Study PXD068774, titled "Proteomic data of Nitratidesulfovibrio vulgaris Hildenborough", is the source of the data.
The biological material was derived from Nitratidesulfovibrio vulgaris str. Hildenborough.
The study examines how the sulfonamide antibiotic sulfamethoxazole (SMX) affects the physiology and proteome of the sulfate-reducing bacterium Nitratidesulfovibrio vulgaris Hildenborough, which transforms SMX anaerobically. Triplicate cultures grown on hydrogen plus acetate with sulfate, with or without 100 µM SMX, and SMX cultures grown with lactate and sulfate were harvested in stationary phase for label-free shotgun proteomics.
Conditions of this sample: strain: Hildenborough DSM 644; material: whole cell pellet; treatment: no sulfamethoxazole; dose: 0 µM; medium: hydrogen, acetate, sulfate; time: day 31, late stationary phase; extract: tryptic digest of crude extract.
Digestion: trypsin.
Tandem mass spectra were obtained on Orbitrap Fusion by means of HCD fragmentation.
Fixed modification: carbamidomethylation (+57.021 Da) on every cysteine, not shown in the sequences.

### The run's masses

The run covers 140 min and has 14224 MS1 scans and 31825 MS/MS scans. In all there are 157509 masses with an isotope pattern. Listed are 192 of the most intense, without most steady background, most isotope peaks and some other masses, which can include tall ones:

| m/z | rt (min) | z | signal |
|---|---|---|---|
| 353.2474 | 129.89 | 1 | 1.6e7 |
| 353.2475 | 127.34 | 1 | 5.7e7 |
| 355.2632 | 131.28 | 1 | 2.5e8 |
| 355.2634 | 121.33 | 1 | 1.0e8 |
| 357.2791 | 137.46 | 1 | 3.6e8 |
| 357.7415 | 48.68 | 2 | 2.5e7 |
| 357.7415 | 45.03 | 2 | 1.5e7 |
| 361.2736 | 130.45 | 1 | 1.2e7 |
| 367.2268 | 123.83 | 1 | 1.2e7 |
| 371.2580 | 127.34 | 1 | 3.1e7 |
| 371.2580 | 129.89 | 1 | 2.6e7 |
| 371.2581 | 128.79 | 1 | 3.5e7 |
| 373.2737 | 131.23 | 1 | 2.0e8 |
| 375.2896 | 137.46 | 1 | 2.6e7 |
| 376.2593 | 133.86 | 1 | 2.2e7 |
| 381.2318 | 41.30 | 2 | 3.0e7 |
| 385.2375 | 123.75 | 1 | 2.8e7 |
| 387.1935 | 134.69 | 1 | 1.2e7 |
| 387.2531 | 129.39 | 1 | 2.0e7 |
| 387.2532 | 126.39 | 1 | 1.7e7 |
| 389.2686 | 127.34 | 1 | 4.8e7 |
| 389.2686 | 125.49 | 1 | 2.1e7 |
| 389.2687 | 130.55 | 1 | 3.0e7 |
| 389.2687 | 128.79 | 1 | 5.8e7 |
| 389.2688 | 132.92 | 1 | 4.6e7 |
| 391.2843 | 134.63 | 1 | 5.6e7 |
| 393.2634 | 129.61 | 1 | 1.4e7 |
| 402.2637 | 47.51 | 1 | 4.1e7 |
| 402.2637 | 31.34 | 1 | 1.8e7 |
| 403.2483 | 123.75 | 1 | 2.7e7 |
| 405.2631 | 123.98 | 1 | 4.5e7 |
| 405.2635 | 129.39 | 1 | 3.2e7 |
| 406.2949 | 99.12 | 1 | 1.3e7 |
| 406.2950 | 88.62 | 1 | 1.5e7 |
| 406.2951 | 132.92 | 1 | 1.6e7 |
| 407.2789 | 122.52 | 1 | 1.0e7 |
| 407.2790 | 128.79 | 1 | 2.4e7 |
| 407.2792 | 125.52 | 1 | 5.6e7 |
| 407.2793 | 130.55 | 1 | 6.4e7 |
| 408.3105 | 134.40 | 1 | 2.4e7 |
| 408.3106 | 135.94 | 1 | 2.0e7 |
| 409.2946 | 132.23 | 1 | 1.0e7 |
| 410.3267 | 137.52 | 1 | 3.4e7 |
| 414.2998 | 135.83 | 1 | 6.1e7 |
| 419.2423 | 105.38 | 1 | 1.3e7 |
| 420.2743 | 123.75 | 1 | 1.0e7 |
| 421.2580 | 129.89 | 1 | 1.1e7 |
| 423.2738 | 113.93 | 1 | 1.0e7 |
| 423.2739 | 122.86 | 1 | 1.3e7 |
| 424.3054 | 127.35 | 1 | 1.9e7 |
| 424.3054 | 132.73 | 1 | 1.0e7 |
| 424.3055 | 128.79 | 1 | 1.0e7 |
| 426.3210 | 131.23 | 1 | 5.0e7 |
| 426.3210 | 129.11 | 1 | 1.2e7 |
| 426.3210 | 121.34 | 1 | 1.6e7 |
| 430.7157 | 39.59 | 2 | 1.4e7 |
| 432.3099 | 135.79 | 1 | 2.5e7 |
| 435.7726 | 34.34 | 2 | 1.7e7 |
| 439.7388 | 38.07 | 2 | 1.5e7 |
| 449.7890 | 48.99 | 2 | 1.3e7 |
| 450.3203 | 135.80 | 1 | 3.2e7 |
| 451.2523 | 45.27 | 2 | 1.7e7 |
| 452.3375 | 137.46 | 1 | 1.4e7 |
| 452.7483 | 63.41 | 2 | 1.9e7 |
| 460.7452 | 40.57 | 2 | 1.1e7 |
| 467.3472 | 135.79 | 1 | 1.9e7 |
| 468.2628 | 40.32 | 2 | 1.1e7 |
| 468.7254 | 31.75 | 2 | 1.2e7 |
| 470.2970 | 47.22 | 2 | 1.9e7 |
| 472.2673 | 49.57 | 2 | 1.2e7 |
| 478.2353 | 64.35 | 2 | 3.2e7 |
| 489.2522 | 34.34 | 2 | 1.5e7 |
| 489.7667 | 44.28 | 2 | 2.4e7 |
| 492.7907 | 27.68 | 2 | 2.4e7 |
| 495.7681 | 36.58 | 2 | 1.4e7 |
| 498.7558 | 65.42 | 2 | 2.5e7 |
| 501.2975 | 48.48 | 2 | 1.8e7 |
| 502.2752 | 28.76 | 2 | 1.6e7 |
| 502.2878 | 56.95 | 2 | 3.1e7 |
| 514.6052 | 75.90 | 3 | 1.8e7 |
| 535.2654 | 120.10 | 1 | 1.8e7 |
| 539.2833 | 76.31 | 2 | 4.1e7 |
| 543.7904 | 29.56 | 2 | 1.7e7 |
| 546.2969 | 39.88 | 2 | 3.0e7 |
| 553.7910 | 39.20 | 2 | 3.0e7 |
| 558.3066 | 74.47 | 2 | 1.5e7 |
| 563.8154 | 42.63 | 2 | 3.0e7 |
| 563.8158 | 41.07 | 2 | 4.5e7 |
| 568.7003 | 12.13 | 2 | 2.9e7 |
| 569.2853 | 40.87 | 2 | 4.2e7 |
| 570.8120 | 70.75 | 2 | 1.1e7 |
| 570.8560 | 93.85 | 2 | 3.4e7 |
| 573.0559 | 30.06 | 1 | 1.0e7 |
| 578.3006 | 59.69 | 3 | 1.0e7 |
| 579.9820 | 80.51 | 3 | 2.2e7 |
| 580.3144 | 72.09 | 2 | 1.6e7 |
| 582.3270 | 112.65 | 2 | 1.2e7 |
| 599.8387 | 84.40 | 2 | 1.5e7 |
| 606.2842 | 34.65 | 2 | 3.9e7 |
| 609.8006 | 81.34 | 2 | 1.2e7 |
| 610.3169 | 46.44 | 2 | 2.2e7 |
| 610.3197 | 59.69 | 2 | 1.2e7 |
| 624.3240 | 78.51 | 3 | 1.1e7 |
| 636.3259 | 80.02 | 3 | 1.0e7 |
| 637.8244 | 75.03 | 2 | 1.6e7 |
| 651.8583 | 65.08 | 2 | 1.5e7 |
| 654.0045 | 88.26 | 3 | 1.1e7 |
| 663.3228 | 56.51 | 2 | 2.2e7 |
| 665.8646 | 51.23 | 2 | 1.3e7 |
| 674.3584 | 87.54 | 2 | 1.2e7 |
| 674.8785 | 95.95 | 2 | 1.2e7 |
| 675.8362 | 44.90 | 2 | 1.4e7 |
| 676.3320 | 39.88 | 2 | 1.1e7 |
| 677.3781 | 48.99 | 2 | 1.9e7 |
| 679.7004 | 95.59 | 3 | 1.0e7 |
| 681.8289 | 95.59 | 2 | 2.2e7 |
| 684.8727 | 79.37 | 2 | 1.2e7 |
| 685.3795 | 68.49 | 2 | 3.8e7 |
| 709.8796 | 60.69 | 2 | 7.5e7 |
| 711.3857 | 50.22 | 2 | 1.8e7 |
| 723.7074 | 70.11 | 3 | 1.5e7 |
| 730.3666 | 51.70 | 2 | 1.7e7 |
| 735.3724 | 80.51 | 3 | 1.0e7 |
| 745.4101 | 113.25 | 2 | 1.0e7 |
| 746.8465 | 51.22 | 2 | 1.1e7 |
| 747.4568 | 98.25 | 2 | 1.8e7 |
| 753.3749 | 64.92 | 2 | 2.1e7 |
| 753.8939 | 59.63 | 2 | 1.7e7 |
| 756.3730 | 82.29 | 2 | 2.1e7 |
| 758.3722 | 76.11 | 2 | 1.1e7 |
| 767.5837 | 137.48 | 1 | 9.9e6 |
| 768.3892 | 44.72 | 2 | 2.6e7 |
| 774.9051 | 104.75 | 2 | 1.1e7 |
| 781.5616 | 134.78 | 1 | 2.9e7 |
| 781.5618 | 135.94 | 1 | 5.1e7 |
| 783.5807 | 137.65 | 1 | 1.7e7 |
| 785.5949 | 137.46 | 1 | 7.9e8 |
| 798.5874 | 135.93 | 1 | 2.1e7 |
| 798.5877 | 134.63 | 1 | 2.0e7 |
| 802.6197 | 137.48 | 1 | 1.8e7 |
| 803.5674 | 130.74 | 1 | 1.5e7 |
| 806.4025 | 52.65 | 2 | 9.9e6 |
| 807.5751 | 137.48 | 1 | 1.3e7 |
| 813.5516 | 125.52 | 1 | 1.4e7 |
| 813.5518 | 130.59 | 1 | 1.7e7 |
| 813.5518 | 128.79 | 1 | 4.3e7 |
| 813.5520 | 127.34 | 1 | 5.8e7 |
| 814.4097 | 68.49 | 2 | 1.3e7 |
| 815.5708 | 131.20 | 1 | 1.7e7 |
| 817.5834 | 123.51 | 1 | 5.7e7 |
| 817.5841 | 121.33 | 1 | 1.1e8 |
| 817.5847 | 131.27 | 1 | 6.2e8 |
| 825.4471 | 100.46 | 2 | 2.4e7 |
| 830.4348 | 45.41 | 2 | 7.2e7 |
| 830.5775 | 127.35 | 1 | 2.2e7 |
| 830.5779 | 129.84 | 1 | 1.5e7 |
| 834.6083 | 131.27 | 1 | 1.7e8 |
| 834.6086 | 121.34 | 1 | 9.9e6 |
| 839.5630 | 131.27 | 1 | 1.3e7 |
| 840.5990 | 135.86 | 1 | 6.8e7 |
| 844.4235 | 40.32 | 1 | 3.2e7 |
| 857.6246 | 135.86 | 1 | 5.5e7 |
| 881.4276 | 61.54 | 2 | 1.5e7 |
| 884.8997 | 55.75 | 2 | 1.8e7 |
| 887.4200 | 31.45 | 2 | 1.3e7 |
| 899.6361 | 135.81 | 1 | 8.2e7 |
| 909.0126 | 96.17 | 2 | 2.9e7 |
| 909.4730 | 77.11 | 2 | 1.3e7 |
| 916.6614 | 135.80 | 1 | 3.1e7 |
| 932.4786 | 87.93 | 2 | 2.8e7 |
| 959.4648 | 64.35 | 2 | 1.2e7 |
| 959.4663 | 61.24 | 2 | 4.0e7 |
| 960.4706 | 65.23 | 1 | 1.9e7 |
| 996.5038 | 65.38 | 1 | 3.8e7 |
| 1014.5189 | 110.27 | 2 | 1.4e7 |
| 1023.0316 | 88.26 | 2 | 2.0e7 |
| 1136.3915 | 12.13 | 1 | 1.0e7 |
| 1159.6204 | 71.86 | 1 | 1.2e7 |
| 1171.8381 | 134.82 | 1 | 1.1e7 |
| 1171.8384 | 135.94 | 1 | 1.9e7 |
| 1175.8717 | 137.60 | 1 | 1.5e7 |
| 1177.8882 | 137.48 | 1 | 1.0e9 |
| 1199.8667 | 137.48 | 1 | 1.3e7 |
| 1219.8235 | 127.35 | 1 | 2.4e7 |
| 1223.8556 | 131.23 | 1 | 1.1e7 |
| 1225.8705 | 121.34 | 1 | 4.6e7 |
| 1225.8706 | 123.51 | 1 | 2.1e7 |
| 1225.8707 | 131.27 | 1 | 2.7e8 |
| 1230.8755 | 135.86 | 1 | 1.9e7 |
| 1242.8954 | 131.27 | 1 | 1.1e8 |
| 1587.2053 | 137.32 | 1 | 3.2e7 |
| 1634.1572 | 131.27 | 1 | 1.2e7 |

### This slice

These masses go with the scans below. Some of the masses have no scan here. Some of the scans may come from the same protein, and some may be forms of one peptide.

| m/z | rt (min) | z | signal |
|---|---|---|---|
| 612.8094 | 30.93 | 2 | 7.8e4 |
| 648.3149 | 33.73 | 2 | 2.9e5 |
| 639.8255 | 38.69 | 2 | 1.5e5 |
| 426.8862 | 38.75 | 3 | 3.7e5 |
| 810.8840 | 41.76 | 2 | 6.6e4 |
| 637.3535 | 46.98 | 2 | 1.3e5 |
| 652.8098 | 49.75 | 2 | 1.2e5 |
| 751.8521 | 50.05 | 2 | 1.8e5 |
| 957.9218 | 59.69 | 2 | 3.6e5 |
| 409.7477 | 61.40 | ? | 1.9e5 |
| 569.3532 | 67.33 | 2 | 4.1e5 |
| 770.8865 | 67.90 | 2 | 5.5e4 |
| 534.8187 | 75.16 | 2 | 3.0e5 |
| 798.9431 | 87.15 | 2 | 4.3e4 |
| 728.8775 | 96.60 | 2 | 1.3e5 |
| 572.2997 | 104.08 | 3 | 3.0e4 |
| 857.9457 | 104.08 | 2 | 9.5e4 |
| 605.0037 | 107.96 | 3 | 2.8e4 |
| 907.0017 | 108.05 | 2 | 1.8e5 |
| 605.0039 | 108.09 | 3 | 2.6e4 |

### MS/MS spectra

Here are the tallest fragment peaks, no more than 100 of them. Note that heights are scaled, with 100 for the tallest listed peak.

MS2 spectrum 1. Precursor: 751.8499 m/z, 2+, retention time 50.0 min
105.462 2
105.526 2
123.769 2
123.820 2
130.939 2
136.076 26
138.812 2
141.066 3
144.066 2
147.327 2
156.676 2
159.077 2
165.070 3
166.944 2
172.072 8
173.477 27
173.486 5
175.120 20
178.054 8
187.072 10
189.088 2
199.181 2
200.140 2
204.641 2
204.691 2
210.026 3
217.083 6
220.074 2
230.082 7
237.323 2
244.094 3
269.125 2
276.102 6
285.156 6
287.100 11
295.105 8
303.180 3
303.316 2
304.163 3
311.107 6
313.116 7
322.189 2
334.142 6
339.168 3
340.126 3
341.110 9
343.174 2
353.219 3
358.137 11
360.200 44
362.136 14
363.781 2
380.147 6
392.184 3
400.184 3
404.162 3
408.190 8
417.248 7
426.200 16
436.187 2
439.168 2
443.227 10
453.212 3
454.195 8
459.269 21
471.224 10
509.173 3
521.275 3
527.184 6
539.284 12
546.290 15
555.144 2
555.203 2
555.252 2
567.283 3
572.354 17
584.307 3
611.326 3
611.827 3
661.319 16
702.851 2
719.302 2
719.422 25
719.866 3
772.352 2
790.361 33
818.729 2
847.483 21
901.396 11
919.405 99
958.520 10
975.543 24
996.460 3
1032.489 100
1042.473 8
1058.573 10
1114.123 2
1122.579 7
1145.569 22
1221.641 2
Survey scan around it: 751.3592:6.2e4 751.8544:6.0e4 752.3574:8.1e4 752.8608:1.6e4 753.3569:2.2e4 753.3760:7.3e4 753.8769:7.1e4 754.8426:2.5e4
Putative IDs: {"ADGNLLEEDELER": "99%"}
From: BREX system P-loop protein BrxC (DVU_2025, Q72AH0)
Matched peaks: 159.077: a2 | 172.072: GN internal | 175.120: y1 | 187.072: b2 | 244.094: b3 | 285.156: GNL internal | 287.100: DGN internal | 304.163: y2 | 340.126: b4-H2O | 341.110: b4-NH3 | 358.137: b4 | 400.184: DGNL internal | 417.248: y3 | 443.227: a5 | 453.212: b5-H2O | 454.195: b5-NH3 | 471.224: b5 | 546.290: y4 | 567.283: b6-NH3 | 584.307: b6 | 661.319: y5 | 772.352: y6-H2O | 790.361: y6 | 901.396: y7-H2O | 919.405: y7 | 1032.489: y8 | 1145.569: y9
Probably co-isolated: DTYM(+15.99)QQFLVGQR/2 at m/z 751.36, with 217.083: b2 | 303.180: y2 | 360.200: y3 | 380.147: b3 | 459.269: y4 | 527.184: b4 | 572.354: y5 | 719.422: y6 | 847.483: y7 | 975.543: y8 | 1122.579: y9

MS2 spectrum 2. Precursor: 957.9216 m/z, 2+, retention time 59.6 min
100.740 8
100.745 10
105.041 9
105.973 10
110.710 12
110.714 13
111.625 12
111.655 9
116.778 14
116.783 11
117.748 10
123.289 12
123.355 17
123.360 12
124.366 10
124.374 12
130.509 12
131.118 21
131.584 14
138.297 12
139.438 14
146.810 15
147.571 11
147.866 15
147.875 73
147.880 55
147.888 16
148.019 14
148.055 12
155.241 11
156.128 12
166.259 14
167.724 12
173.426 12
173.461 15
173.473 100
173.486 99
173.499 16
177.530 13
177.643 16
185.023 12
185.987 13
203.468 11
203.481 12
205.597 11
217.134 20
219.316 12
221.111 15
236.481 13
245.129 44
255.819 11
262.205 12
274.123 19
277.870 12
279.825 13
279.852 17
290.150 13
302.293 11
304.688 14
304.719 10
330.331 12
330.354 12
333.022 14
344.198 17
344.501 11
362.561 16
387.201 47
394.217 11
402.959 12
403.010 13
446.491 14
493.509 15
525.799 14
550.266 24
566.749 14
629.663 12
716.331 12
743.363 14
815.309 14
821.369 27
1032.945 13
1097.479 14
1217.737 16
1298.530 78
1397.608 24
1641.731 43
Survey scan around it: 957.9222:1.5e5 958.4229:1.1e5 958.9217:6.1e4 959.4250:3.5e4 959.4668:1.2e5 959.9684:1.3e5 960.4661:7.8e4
Putative IDs: {"LCPFVSDEGCTVYPDR": "90%"}
From: YkgJ family cysteine cluster protein (DVU_0143, Q72FS0)
Matched peaks: 274.123: b2 | 290.150: y2 | 387.201: y3 | 550.266: y4 | 821.369: y14++ | 1298.530: y11 | 1397.608: y12 | 1641.731: y14

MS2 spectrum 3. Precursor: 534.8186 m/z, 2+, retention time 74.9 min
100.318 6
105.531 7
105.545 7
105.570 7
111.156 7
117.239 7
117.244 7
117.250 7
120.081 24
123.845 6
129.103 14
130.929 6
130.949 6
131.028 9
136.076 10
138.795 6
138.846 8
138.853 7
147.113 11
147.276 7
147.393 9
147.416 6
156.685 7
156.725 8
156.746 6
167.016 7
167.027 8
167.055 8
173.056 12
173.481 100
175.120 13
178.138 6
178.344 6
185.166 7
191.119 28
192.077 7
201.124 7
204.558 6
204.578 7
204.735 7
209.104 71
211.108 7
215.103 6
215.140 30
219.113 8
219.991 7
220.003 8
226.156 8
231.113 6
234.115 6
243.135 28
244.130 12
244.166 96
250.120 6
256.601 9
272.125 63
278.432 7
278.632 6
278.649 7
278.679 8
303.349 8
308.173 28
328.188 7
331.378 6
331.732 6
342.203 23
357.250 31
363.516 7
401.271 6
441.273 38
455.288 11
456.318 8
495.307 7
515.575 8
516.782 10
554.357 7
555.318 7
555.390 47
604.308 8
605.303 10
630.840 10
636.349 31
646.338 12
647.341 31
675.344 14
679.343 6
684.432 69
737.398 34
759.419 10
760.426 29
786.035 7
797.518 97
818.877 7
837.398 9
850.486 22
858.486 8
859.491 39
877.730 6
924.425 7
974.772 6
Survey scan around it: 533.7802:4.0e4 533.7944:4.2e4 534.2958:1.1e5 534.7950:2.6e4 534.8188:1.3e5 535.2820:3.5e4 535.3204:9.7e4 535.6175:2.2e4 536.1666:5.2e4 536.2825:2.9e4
Putative IDs: {"DGVLEVVLPK": "99%"}
From: Heat shock protein, Hsp20 family (DVU_0657, Q72EC1)
Matched peaks: 129.103: y1-H2O | 147.113: y1 | 173.056: b2 | 226.156: y2-H2O | 244.130: a3 | 244.166: y2 | 272.125: b3 | 328.188: EVV internal | 342.203: VLE internal | 357.250: y3 | 441.273: VLEV internal | 456.318: y4 | 555.390: y5 | 684.432: y6 | 797.518: y7

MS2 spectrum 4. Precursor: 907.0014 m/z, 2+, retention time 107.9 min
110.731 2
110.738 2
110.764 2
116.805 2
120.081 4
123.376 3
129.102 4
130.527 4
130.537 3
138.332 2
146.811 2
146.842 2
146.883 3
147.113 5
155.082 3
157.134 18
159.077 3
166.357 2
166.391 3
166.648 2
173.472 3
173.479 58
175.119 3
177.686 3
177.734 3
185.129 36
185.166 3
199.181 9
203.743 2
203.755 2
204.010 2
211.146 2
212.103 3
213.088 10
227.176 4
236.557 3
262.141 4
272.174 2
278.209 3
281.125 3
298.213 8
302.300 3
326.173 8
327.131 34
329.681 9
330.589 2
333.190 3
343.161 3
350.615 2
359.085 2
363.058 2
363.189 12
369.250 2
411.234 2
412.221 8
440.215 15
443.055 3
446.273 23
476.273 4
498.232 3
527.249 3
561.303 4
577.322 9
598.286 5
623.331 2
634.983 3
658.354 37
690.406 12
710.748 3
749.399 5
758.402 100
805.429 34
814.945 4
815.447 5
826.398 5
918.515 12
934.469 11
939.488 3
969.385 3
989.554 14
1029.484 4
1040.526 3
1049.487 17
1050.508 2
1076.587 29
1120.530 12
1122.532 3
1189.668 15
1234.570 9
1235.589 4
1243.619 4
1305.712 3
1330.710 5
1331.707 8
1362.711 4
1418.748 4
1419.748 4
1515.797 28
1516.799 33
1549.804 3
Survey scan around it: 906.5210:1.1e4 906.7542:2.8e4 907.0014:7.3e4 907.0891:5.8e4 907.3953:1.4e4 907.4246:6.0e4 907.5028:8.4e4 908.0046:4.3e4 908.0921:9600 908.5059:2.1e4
Putative IDs: {"ALIPGGDLSALDLTLTDK": "99%"}
From: Heat shock protein, Hsp20 family (DVU_0657, Q72EC1)
Matched peaks: 129.102: y1-H2O | 147.113: y1 | 155.082: PG internal | 157.134: a2 | 159.077: SA internal | 185.129: b2 | 199.181: LI-CO internal | 211.146: IP internal | 212.103: PGG internal | 227.176: LI internal | 262.141: y2 | 298.213: b3 | 327.131: PGGD internal | 343.161: GGDL internal | 363.189: y3 | 440.215: PGGDL internal | 476.273: y4 | 527.249: PGGDLS internal | 577.322: y5 | 690.406: y6 | 749.399: y15-H2O++ | 758.402: y15++ | 805.429: y7 | 814.945: y16++ | 815.447: y16++ 13C | 918.515: y8 | 989.554: y9 | 1076.587: y10 | 1189.668: y11 | 1418.748: y14 | 1419.748: y14 13C | 1515.797: y15 | 1516.799: y15 13C

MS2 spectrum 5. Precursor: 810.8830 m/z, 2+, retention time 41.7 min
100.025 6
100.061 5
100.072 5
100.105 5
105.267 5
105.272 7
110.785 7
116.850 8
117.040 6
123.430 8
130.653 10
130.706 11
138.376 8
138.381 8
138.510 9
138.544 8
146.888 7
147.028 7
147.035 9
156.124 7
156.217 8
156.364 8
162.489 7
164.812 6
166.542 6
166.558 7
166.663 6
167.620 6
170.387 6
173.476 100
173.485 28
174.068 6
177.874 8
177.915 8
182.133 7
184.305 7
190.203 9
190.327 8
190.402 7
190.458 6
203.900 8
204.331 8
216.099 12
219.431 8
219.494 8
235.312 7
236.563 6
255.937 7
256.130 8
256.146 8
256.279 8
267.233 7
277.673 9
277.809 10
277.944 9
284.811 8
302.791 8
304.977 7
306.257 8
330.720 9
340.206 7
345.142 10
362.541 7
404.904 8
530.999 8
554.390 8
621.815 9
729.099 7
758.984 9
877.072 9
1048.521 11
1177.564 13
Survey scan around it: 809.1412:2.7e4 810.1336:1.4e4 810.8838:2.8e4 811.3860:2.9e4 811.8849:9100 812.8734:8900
Putative IDs: {"NTEVESSDVAAELEK": "90%"}
From: BREX system P-loop protein BrxC (DVU_2025, Q72AH0)
Matched peaks: 216.099: b2 | 345.142: b3 | 1048.521: y10 | 1177.564: y11

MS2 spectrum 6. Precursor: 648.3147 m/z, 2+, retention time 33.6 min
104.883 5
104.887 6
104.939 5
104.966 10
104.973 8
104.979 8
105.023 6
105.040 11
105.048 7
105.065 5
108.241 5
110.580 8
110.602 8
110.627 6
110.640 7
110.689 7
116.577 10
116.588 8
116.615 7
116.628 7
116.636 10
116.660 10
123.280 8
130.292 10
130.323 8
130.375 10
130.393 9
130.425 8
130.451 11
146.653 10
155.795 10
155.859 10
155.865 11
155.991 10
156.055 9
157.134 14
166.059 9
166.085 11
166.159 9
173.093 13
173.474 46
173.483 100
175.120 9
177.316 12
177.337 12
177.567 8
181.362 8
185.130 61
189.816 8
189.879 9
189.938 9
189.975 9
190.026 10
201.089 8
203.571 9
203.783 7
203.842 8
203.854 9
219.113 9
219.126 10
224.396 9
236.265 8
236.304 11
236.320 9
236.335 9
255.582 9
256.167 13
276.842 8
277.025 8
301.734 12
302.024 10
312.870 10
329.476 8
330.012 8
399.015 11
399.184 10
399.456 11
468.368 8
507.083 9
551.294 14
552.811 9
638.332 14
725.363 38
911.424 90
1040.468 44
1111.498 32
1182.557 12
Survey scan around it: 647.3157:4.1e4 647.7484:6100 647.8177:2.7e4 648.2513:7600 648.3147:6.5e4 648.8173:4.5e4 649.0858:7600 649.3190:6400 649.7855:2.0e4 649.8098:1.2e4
Putative IDs: {"LAAEGESSFAASR": "99%"}
From: Heat shock protein, Hsp20 family (DVU_0657, Q72EC1)
Matched peaks: 157.134: a2 | 175.120: y1 | 185.130: b2 | 256.167: b3 | 551.294: y5 | 638.332: y6 | 725.363: y7 | 911.424: y9 | 1040.468: y10 | 1111.498: y11 | 1182.557: y12

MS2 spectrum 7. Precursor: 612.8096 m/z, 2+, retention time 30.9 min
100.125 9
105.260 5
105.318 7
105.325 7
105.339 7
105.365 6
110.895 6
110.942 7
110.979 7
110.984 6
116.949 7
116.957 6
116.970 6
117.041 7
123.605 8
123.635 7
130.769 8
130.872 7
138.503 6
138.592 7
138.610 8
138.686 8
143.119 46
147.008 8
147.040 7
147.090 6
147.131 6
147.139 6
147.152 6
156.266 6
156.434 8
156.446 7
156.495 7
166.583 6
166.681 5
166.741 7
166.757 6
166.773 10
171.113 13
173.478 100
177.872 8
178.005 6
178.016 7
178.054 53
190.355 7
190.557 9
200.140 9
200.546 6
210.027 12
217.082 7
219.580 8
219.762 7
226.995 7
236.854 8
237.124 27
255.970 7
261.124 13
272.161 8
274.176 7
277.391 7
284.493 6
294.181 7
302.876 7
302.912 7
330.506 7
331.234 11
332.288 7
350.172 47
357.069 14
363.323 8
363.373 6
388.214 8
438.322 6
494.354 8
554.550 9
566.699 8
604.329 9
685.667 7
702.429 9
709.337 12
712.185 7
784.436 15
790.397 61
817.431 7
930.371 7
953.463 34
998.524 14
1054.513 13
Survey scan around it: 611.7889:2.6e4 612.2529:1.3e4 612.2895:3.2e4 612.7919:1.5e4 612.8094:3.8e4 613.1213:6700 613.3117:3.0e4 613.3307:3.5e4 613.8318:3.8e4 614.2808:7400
Putative IDs: {"GITYTENDIAK": "90%"}
From: BREX system P-loop protein BrxC (DVU_2025, Q72AH0)
Matched peaks: 143.119: a2 | 171.113: b2 | 200.140: y2-H2O | 272.161: b3 | 331.234: y3 | 790.397: y7 | 953.463: y8 | 1054.513: y9

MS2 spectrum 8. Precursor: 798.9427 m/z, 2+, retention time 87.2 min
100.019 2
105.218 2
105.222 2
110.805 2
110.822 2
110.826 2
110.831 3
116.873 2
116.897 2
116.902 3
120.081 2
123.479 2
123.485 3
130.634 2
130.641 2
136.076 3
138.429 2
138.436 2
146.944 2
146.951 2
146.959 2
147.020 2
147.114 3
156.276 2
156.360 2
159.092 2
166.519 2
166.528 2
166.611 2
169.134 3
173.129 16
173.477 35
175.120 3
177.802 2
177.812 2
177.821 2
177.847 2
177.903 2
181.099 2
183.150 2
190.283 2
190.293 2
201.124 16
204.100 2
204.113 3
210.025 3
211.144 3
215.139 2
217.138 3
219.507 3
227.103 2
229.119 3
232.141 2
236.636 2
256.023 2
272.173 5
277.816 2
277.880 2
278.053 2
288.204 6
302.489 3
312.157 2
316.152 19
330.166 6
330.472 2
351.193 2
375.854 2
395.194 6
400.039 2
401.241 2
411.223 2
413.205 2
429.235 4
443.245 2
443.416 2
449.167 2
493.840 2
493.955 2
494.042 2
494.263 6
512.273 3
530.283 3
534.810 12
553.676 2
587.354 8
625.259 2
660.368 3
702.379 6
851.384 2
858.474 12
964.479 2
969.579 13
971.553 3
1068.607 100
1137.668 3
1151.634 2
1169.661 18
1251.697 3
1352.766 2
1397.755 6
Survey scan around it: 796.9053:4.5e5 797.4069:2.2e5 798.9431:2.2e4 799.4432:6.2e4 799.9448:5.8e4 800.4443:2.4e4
Putative IDs: {"LMTGGPAPLVAVSDLR": "90%"}
From: Type I restriction enzyme R protein N-terminal domain-containing protein (DVU_0400, Q72F15)
Matched peaks: 175.120: y1 | 217.138: a2 | 288.204: y2 | 660.368: y6 | 969.579: y9 | 1137.668: y11 | 1251.697: y13 | 1352.766: y14
Probably co-isolated: TVDLTPLGVDVEALR/2 at m/z 799.44, with 201.124: b2 | 316.152: b3 | 429.235: b4 | 530.283: b5 | 587.354: y5 | 702.379: y6 | 858.474: y8 | 971.553: y9 | 1068.607: y10 | 1169.661: y11

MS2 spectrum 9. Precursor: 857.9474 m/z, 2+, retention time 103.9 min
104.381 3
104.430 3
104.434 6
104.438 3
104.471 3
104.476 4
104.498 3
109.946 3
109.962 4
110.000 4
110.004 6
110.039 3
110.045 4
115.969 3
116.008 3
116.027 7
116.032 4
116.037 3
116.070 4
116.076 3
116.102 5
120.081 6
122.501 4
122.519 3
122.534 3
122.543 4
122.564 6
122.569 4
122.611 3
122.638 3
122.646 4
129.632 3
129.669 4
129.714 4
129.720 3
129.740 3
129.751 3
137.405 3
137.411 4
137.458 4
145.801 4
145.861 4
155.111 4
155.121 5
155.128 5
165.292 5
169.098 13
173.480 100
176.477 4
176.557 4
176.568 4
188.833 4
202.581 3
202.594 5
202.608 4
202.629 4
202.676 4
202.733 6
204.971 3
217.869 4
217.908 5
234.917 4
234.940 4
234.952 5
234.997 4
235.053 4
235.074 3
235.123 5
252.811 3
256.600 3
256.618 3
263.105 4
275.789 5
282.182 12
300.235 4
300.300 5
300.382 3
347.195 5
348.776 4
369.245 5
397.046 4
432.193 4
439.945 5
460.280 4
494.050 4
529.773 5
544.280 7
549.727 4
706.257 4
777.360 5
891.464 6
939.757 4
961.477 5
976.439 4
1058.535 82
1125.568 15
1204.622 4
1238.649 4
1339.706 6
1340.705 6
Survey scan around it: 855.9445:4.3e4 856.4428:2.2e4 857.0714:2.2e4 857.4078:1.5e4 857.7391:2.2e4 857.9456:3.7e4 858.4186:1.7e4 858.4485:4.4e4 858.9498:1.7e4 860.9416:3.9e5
Putative IDs: {"FDLPALPLAEEICAR": "90%"}
From: Peptidase, M29 family (DVU_0759, Q72E20)
Matched peaks: 120.081: imm F | 263.105: b2 | 529.773: y9++ | 544.280: b5 | 777.360: y6 | 961.477: y8 | 1058.535: y9 | 1339.706: y12 | 1340.705: y12 13C

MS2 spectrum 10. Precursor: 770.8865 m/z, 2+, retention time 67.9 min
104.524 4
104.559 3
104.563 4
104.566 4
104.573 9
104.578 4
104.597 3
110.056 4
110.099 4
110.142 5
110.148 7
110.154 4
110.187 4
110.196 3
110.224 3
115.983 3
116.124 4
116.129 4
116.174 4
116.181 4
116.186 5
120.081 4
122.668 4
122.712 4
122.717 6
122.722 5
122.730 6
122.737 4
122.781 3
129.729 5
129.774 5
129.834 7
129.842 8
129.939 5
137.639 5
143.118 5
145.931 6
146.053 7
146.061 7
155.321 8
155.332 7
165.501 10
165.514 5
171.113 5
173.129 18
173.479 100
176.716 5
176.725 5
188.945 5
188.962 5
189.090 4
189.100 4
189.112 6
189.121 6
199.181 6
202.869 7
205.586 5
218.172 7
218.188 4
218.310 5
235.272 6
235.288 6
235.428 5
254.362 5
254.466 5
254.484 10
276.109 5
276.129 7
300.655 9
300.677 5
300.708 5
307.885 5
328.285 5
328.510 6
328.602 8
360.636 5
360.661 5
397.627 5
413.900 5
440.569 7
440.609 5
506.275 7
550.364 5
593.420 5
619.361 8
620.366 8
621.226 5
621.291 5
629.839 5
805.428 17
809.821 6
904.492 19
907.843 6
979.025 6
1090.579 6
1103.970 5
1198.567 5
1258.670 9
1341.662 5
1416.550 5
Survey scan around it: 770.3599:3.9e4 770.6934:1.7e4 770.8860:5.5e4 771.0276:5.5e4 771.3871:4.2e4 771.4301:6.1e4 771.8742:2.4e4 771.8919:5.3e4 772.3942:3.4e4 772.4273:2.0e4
Putative IDs: {"TVEGSYVADLPSFR": "90%"}
From: Peptidase, M29 family (DVU_0759, Q72E20)
Matched peaks: 120.081: imm F | 173.129: a2 | 506.275: y4 | 619.361: y5 | 805.428: y7 | 904.492: y8

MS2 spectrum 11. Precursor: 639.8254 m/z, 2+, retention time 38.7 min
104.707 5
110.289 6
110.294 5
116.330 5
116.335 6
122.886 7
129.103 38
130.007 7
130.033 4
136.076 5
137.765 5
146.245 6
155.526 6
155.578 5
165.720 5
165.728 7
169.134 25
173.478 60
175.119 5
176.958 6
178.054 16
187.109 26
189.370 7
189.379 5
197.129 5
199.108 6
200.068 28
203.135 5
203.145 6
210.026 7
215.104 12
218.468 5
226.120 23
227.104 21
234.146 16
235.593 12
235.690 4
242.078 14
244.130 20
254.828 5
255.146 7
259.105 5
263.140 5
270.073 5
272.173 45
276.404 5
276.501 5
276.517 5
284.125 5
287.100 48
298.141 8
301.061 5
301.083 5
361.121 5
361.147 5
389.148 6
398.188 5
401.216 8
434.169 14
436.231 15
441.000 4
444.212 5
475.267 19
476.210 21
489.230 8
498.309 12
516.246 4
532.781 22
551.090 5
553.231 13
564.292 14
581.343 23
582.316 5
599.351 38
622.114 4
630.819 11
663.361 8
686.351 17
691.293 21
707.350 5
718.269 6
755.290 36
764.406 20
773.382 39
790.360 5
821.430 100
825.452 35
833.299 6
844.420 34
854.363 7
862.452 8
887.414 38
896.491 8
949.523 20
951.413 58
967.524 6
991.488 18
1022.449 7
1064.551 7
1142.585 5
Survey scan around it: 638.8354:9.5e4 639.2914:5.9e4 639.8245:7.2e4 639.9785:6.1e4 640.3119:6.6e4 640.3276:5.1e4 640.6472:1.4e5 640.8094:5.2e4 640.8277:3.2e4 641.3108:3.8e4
Putative IDs: {"DVDKGTVQFGGR": "99%"}
From: Lipoprotein, putative (DVU_2497, Q728V5)
Matched peaks: 175.119: y1 | 187.109: a2 | 215.104: b2 | 436.231: y4 | 475.267: y9++ | 532.781: y10++ | 564.292: y5 | 582.316: y11++ | 630.819: precursor-H2O++ | 663.361: y6 | 764.406: y7 | 821.430: y8 | 949.523: y9 | 1064.551: y10
Probably co-isolated: KQVAATPEAAPVSDM(+15.99)GDSK/3 at m/z 639.98, with 234.146: y2 | 498.309: b5 | 553.231: y5 | 599.351: b6 | 755.290: y7 | 825.452: b8 | 854.363: y8 | 896.491: b9 | 951.413: y9 | 967.524: b10 | 1022.449: y10

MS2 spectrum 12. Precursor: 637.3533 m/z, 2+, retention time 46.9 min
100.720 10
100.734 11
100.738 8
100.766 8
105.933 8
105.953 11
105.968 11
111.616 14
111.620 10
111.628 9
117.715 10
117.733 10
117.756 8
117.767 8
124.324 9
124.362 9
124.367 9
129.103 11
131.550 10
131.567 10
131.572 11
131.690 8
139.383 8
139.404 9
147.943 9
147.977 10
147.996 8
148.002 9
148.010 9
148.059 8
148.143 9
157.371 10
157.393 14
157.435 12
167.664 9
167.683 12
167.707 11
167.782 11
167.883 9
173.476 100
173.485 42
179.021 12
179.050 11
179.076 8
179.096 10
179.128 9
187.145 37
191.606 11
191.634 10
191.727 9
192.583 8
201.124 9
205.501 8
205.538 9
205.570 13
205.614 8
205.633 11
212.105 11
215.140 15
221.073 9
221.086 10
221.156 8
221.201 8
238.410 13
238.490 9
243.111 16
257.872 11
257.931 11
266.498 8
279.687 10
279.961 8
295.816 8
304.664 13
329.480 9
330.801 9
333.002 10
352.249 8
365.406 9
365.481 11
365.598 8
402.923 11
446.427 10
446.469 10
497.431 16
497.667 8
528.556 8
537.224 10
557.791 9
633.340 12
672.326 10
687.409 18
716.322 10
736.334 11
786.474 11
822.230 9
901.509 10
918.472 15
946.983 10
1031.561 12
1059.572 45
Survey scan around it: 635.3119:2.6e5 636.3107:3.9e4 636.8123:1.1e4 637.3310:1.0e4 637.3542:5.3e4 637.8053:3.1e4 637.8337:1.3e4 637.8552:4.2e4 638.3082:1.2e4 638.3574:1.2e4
Putative IDs: {"LTSADVAEVIQK": "90%"}
From: BREX system P-loop protein BrxC (DVU_2025, Q72AH0)
Matched peaks: 129.103: y1-H2O | 187.145: a2 | 215.140: b2 | 687.409: y6 | 786.474: y7 | 901.509: y8 | 1059.572: y10

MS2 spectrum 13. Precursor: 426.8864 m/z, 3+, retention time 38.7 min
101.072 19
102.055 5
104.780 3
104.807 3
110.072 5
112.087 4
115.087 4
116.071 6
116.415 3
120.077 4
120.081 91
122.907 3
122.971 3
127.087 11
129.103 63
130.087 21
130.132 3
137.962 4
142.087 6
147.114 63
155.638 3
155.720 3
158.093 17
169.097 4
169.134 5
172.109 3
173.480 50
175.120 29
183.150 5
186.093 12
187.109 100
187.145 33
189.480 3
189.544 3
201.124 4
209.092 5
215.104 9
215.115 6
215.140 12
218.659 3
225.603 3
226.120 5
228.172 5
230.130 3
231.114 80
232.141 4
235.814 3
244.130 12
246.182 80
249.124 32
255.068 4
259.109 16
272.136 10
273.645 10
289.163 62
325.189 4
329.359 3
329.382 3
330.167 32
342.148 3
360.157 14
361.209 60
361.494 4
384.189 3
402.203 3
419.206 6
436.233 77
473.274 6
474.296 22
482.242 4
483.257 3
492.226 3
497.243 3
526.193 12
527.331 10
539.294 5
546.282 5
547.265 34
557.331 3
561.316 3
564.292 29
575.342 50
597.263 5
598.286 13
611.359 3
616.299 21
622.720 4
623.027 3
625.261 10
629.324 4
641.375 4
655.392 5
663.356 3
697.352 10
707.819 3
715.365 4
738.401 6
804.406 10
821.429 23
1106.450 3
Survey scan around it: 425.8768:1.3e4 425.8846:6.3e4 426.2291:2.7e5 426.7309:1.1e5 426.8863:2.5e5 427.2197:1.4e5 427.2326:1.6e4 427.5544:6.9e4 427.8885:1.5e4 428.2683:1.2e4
Same neutral mass as scan 11, at another charge and at about the same time. Shared peaks include scan 11's b2, y1, y4, y5, y6 and y8.
Putative IDs: {"DVDKGTVQFGGR": "99%"}
From: Lipoprotein, putative (DVU_2497, Q728V5)
Matched peaks: 101.072: imm Q | 112.087: imm R-NH3 | 120.081: imm F | 158.093: y1-NH3 | 175.120: y1 | 187.109: a2 | 215.104: b2 | 215.115: y2-NH3 | 232.141: y2 | 249.124: b5-H2O++ | 272.136: y3-NH3 | 289.163: y3 | 402.203: DKGT internal | 419.206: y4-NH3 | 436.233: y4 | 497.243: b5-H2O | 547.265: y5-NH3 | 564.292: y5 | 598.286: b6-H2O | 616.299: b6 | 663.356: y6 | 697.352: b7-H2O | 715.365: b7 | 804.406: y8-NH3 | 821.429: y8

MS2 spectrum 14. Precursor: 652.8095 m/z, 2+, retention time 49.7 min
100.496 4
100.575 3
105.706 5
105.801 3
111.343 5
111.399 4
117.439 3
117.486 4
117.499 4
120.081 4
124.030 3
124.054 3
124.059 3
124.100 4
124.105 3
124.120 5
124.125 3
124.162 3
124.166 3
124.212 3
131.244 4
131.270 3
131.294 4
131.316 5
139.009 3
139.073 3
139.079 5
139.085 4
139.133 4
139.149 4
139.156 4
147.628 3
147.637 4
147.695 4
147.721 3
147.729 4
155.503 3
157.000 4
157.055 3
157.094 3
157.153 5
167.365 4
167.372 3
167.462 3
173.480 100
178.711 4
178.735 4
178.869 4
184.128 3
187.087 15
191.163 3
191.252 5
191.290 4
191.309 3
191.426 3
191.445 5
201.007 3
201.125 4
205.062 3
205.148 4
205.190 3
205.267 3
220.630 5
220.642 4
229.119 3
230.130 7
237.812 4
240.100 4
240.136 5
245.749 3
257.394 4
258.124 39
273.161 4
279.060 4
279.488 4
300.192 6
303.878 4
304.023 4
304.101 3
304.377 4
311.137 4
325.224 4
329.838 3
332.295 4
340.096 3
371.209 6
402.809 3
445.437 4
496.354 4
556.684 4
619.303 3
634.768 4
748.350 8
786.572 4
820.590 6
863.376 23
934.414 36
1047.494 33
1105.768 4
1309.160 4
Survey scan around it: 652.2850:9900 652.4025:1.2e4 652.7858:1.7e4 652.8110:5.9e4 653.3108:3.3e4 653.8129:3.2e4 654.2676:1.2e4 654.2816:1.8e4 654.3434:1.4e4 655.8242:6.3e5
Putative IDs: {"AWLADETDVER": "99%"}
From: BREX system P-loop protein BrxC (DVU_2025, Q72AH0)
Matched peaks: 230.130: a2 | 258.124: b2 | 371.209: b3 | 619.303: y5 | 748.350: y6 | 863.376: y7 | 934.414: y8 | 1047.494: y9

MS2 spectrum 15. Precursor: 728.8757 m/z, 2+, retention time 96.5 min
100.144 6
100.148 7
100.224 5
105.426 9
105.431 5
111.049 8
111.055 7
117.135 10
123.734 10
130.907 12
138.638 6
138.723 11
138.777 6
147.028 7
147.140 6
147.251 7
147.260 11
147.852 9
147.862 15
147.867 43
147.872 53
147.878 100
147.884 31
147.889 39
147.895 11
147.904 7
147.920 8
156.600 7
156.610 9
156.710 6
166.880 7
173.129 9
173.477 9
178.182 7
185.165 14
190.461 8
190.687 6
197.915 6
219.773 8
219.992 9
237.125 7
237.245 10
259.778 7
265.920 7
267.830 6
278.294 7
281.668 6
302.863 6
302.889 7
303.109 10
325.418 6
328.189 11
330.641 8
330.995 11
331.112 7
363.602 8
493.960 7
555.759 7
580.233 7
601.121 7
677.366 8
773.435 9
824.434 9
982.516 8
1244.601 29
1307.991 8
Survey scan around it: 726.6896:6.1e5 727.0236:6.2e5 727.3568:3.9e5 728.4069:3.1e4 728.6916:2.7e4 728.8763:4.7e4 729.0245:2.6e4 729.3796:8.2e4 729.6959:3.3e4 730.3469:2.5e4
Putative IDs: {"VIDFSAFYELPR": "90%"}
From: Heat shock protein, Hsp20 family (DVU_0657, Q72EC1)
Matched peaks: 185.165: a2 | 328.189: b3 | 677.366: y5 | 824.434: y6 | 1244.601: y10

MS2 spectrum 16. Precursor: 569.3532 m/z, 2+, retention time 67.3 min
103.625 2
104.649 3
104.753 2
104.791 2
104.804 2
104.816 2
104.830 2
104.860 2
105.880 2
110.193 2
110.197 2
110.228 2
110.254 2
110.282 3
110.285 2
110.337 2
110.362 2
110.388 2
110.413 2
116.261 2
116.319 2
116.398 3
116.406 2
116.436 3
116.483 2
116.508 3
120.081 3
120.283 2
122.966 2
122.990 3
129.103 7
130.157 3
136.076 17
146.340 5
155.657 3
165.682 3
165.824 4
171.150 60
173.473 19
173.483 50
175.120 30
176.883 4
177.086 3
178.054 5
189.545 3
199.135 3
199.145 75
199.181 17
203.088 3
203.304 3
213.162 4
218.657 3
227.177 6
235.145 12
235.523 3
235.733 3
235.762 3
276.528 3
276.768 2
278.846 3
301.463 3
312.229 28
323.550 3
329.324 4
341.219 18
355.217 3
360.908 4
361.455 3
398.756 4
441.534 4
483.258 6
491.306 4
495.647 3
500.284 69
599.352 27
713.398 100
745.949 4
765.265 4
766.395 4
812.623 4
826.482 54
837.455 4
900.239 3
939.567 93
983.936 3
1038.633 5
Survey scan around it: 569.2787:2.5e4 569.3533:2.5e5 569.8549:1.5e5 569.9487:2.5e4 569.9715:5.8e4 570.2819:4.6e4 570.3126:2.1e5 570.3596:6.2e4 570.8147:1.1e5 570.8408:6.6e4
Putative IDs: {"VVLLNVPIDR": "99%"}
From: Heat shock protein, Hsp20 family (DVU_0657, Q72EC1)
Matched peaks: 171.150: a2 | 175.120: y1 | 199.145: b2 | 199.181: LL-CO internal | 213.162: VL internal | 227.177: LL internal | 312.229: b3 | 341.219: LLN internal | 483.258: y4-NH3 | 500.284: y4 | 599.352: y5 | 713.398: y6 | 826.482: y7 | 939.567: y8 | 1038.633: y9

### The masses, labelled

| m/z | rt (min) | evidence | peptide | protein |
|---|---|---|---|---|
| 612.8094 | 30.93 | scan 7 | GITYTENDIAK | BREX system P-loop protein BrxC (Q72AH0) |
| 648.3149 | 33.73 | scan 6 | LAAEGESSFAASR | Heat shock protein, Hsp20 family (Q72EC1) |
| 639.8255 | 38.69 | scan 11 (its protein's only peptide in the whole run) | DVDKGTVQFGGR | Lipoprotein, putative (Q728V5) (rests on one peptide) |
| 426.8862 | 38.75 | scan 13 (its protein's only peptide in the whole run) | DVDKGTVQFGGR | Lipoprotein, putative (Q728V5) (rests on one peptide) |
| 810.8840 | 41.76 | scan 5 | NTEVESSDVAAELEK | BREX system P-loop protein BrxC (Q72AH0) |
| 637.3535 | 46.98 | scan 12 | LTSADVAEVIQK | BREX system P-loop protein BrxC (Q72AH0) |
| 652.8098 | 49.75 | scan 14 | AWLADETDVER | BREX system P-loop protein BrxC (Q72AH0) |
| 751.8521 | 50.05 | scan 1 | ADGNLLEEDELER | BREX system P-loop protein BrxC (Q72AH0) |
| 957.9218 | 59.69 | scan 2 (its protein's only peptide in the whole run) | LCPFVSDEGCTVYPDR | YkgJ family cysteine cluster protein (Q72FS0) (rests on one peptide) |
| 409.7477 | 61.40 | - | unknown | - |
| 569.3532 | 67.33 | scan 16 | VVLLNVPIDR | Heat shock protein, Hsp20 family (Q72EC1) |
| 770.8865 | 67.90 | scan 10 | TVEGSYVADLPSFR | Peptidase, M29 family (Q72E20) |
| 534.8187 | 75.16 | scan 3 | DGVLEVVLPK | Heat shock protein, Hsp20 family (Q72EC1) |
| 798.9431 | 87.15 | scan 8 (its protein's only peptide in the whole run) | LMTGGPAPLVAVSDLR | Type I restriction enzyme R protein N-terminal domain-containing protein (Q72F15) (rests on one peptide) |
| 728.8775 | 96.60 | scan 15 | VIDFSAFYELPR | Heat shock protein, Hsp20 family (Q72EC1) |
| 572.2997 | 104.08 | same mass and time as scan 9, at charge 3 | FDLPALPLAEEICAR | Peptidase, M29 family (Q72E20) |
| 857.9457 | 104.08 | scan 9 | FDLPALPLAEEICAR | Peptidase, M29 family (Q72E20) |
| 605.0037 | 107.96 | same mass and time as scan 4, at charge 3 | ALIPGGDLSALDLTLTDK | Heat shock protein, Hsp20 family (Q72EC1) |
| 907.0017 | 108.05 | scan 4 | ALIPGGDLSALDLTLTDK | Heat shock protein, Hsp20 family (Q72EC1) |
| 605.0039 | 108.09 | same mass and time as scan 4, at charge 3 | ALIPGGDLSALDLTLTDK | Heat shock protein, Hsp20 family (Q72EC1) |

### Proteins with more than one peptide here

- Scans 1, 5, 7, 12 and 14: 5 peptides of BREX system P-loop protein BrxC (DVU_2025, Q72AH0). These scans cover residues 327-338, 554-568, 739-749, 825-837 and 1152-1162 of its 1183 residues.
- Scans 3, 4, 6, 15 and 16: 5 peptides of Heat shock protein, Hsp20 family (DVU_0657, Q72EC1). These scans cover residues 2-13, 18-30, 51-68, 96-105 and 114-123 of its 137 residues.
- Scans 9 and 10: 2 peptides of Peptidase, M29 family (DVU_0759, Q72E20). These scans cover residues 36-50 and 246-259 of its 401 residues.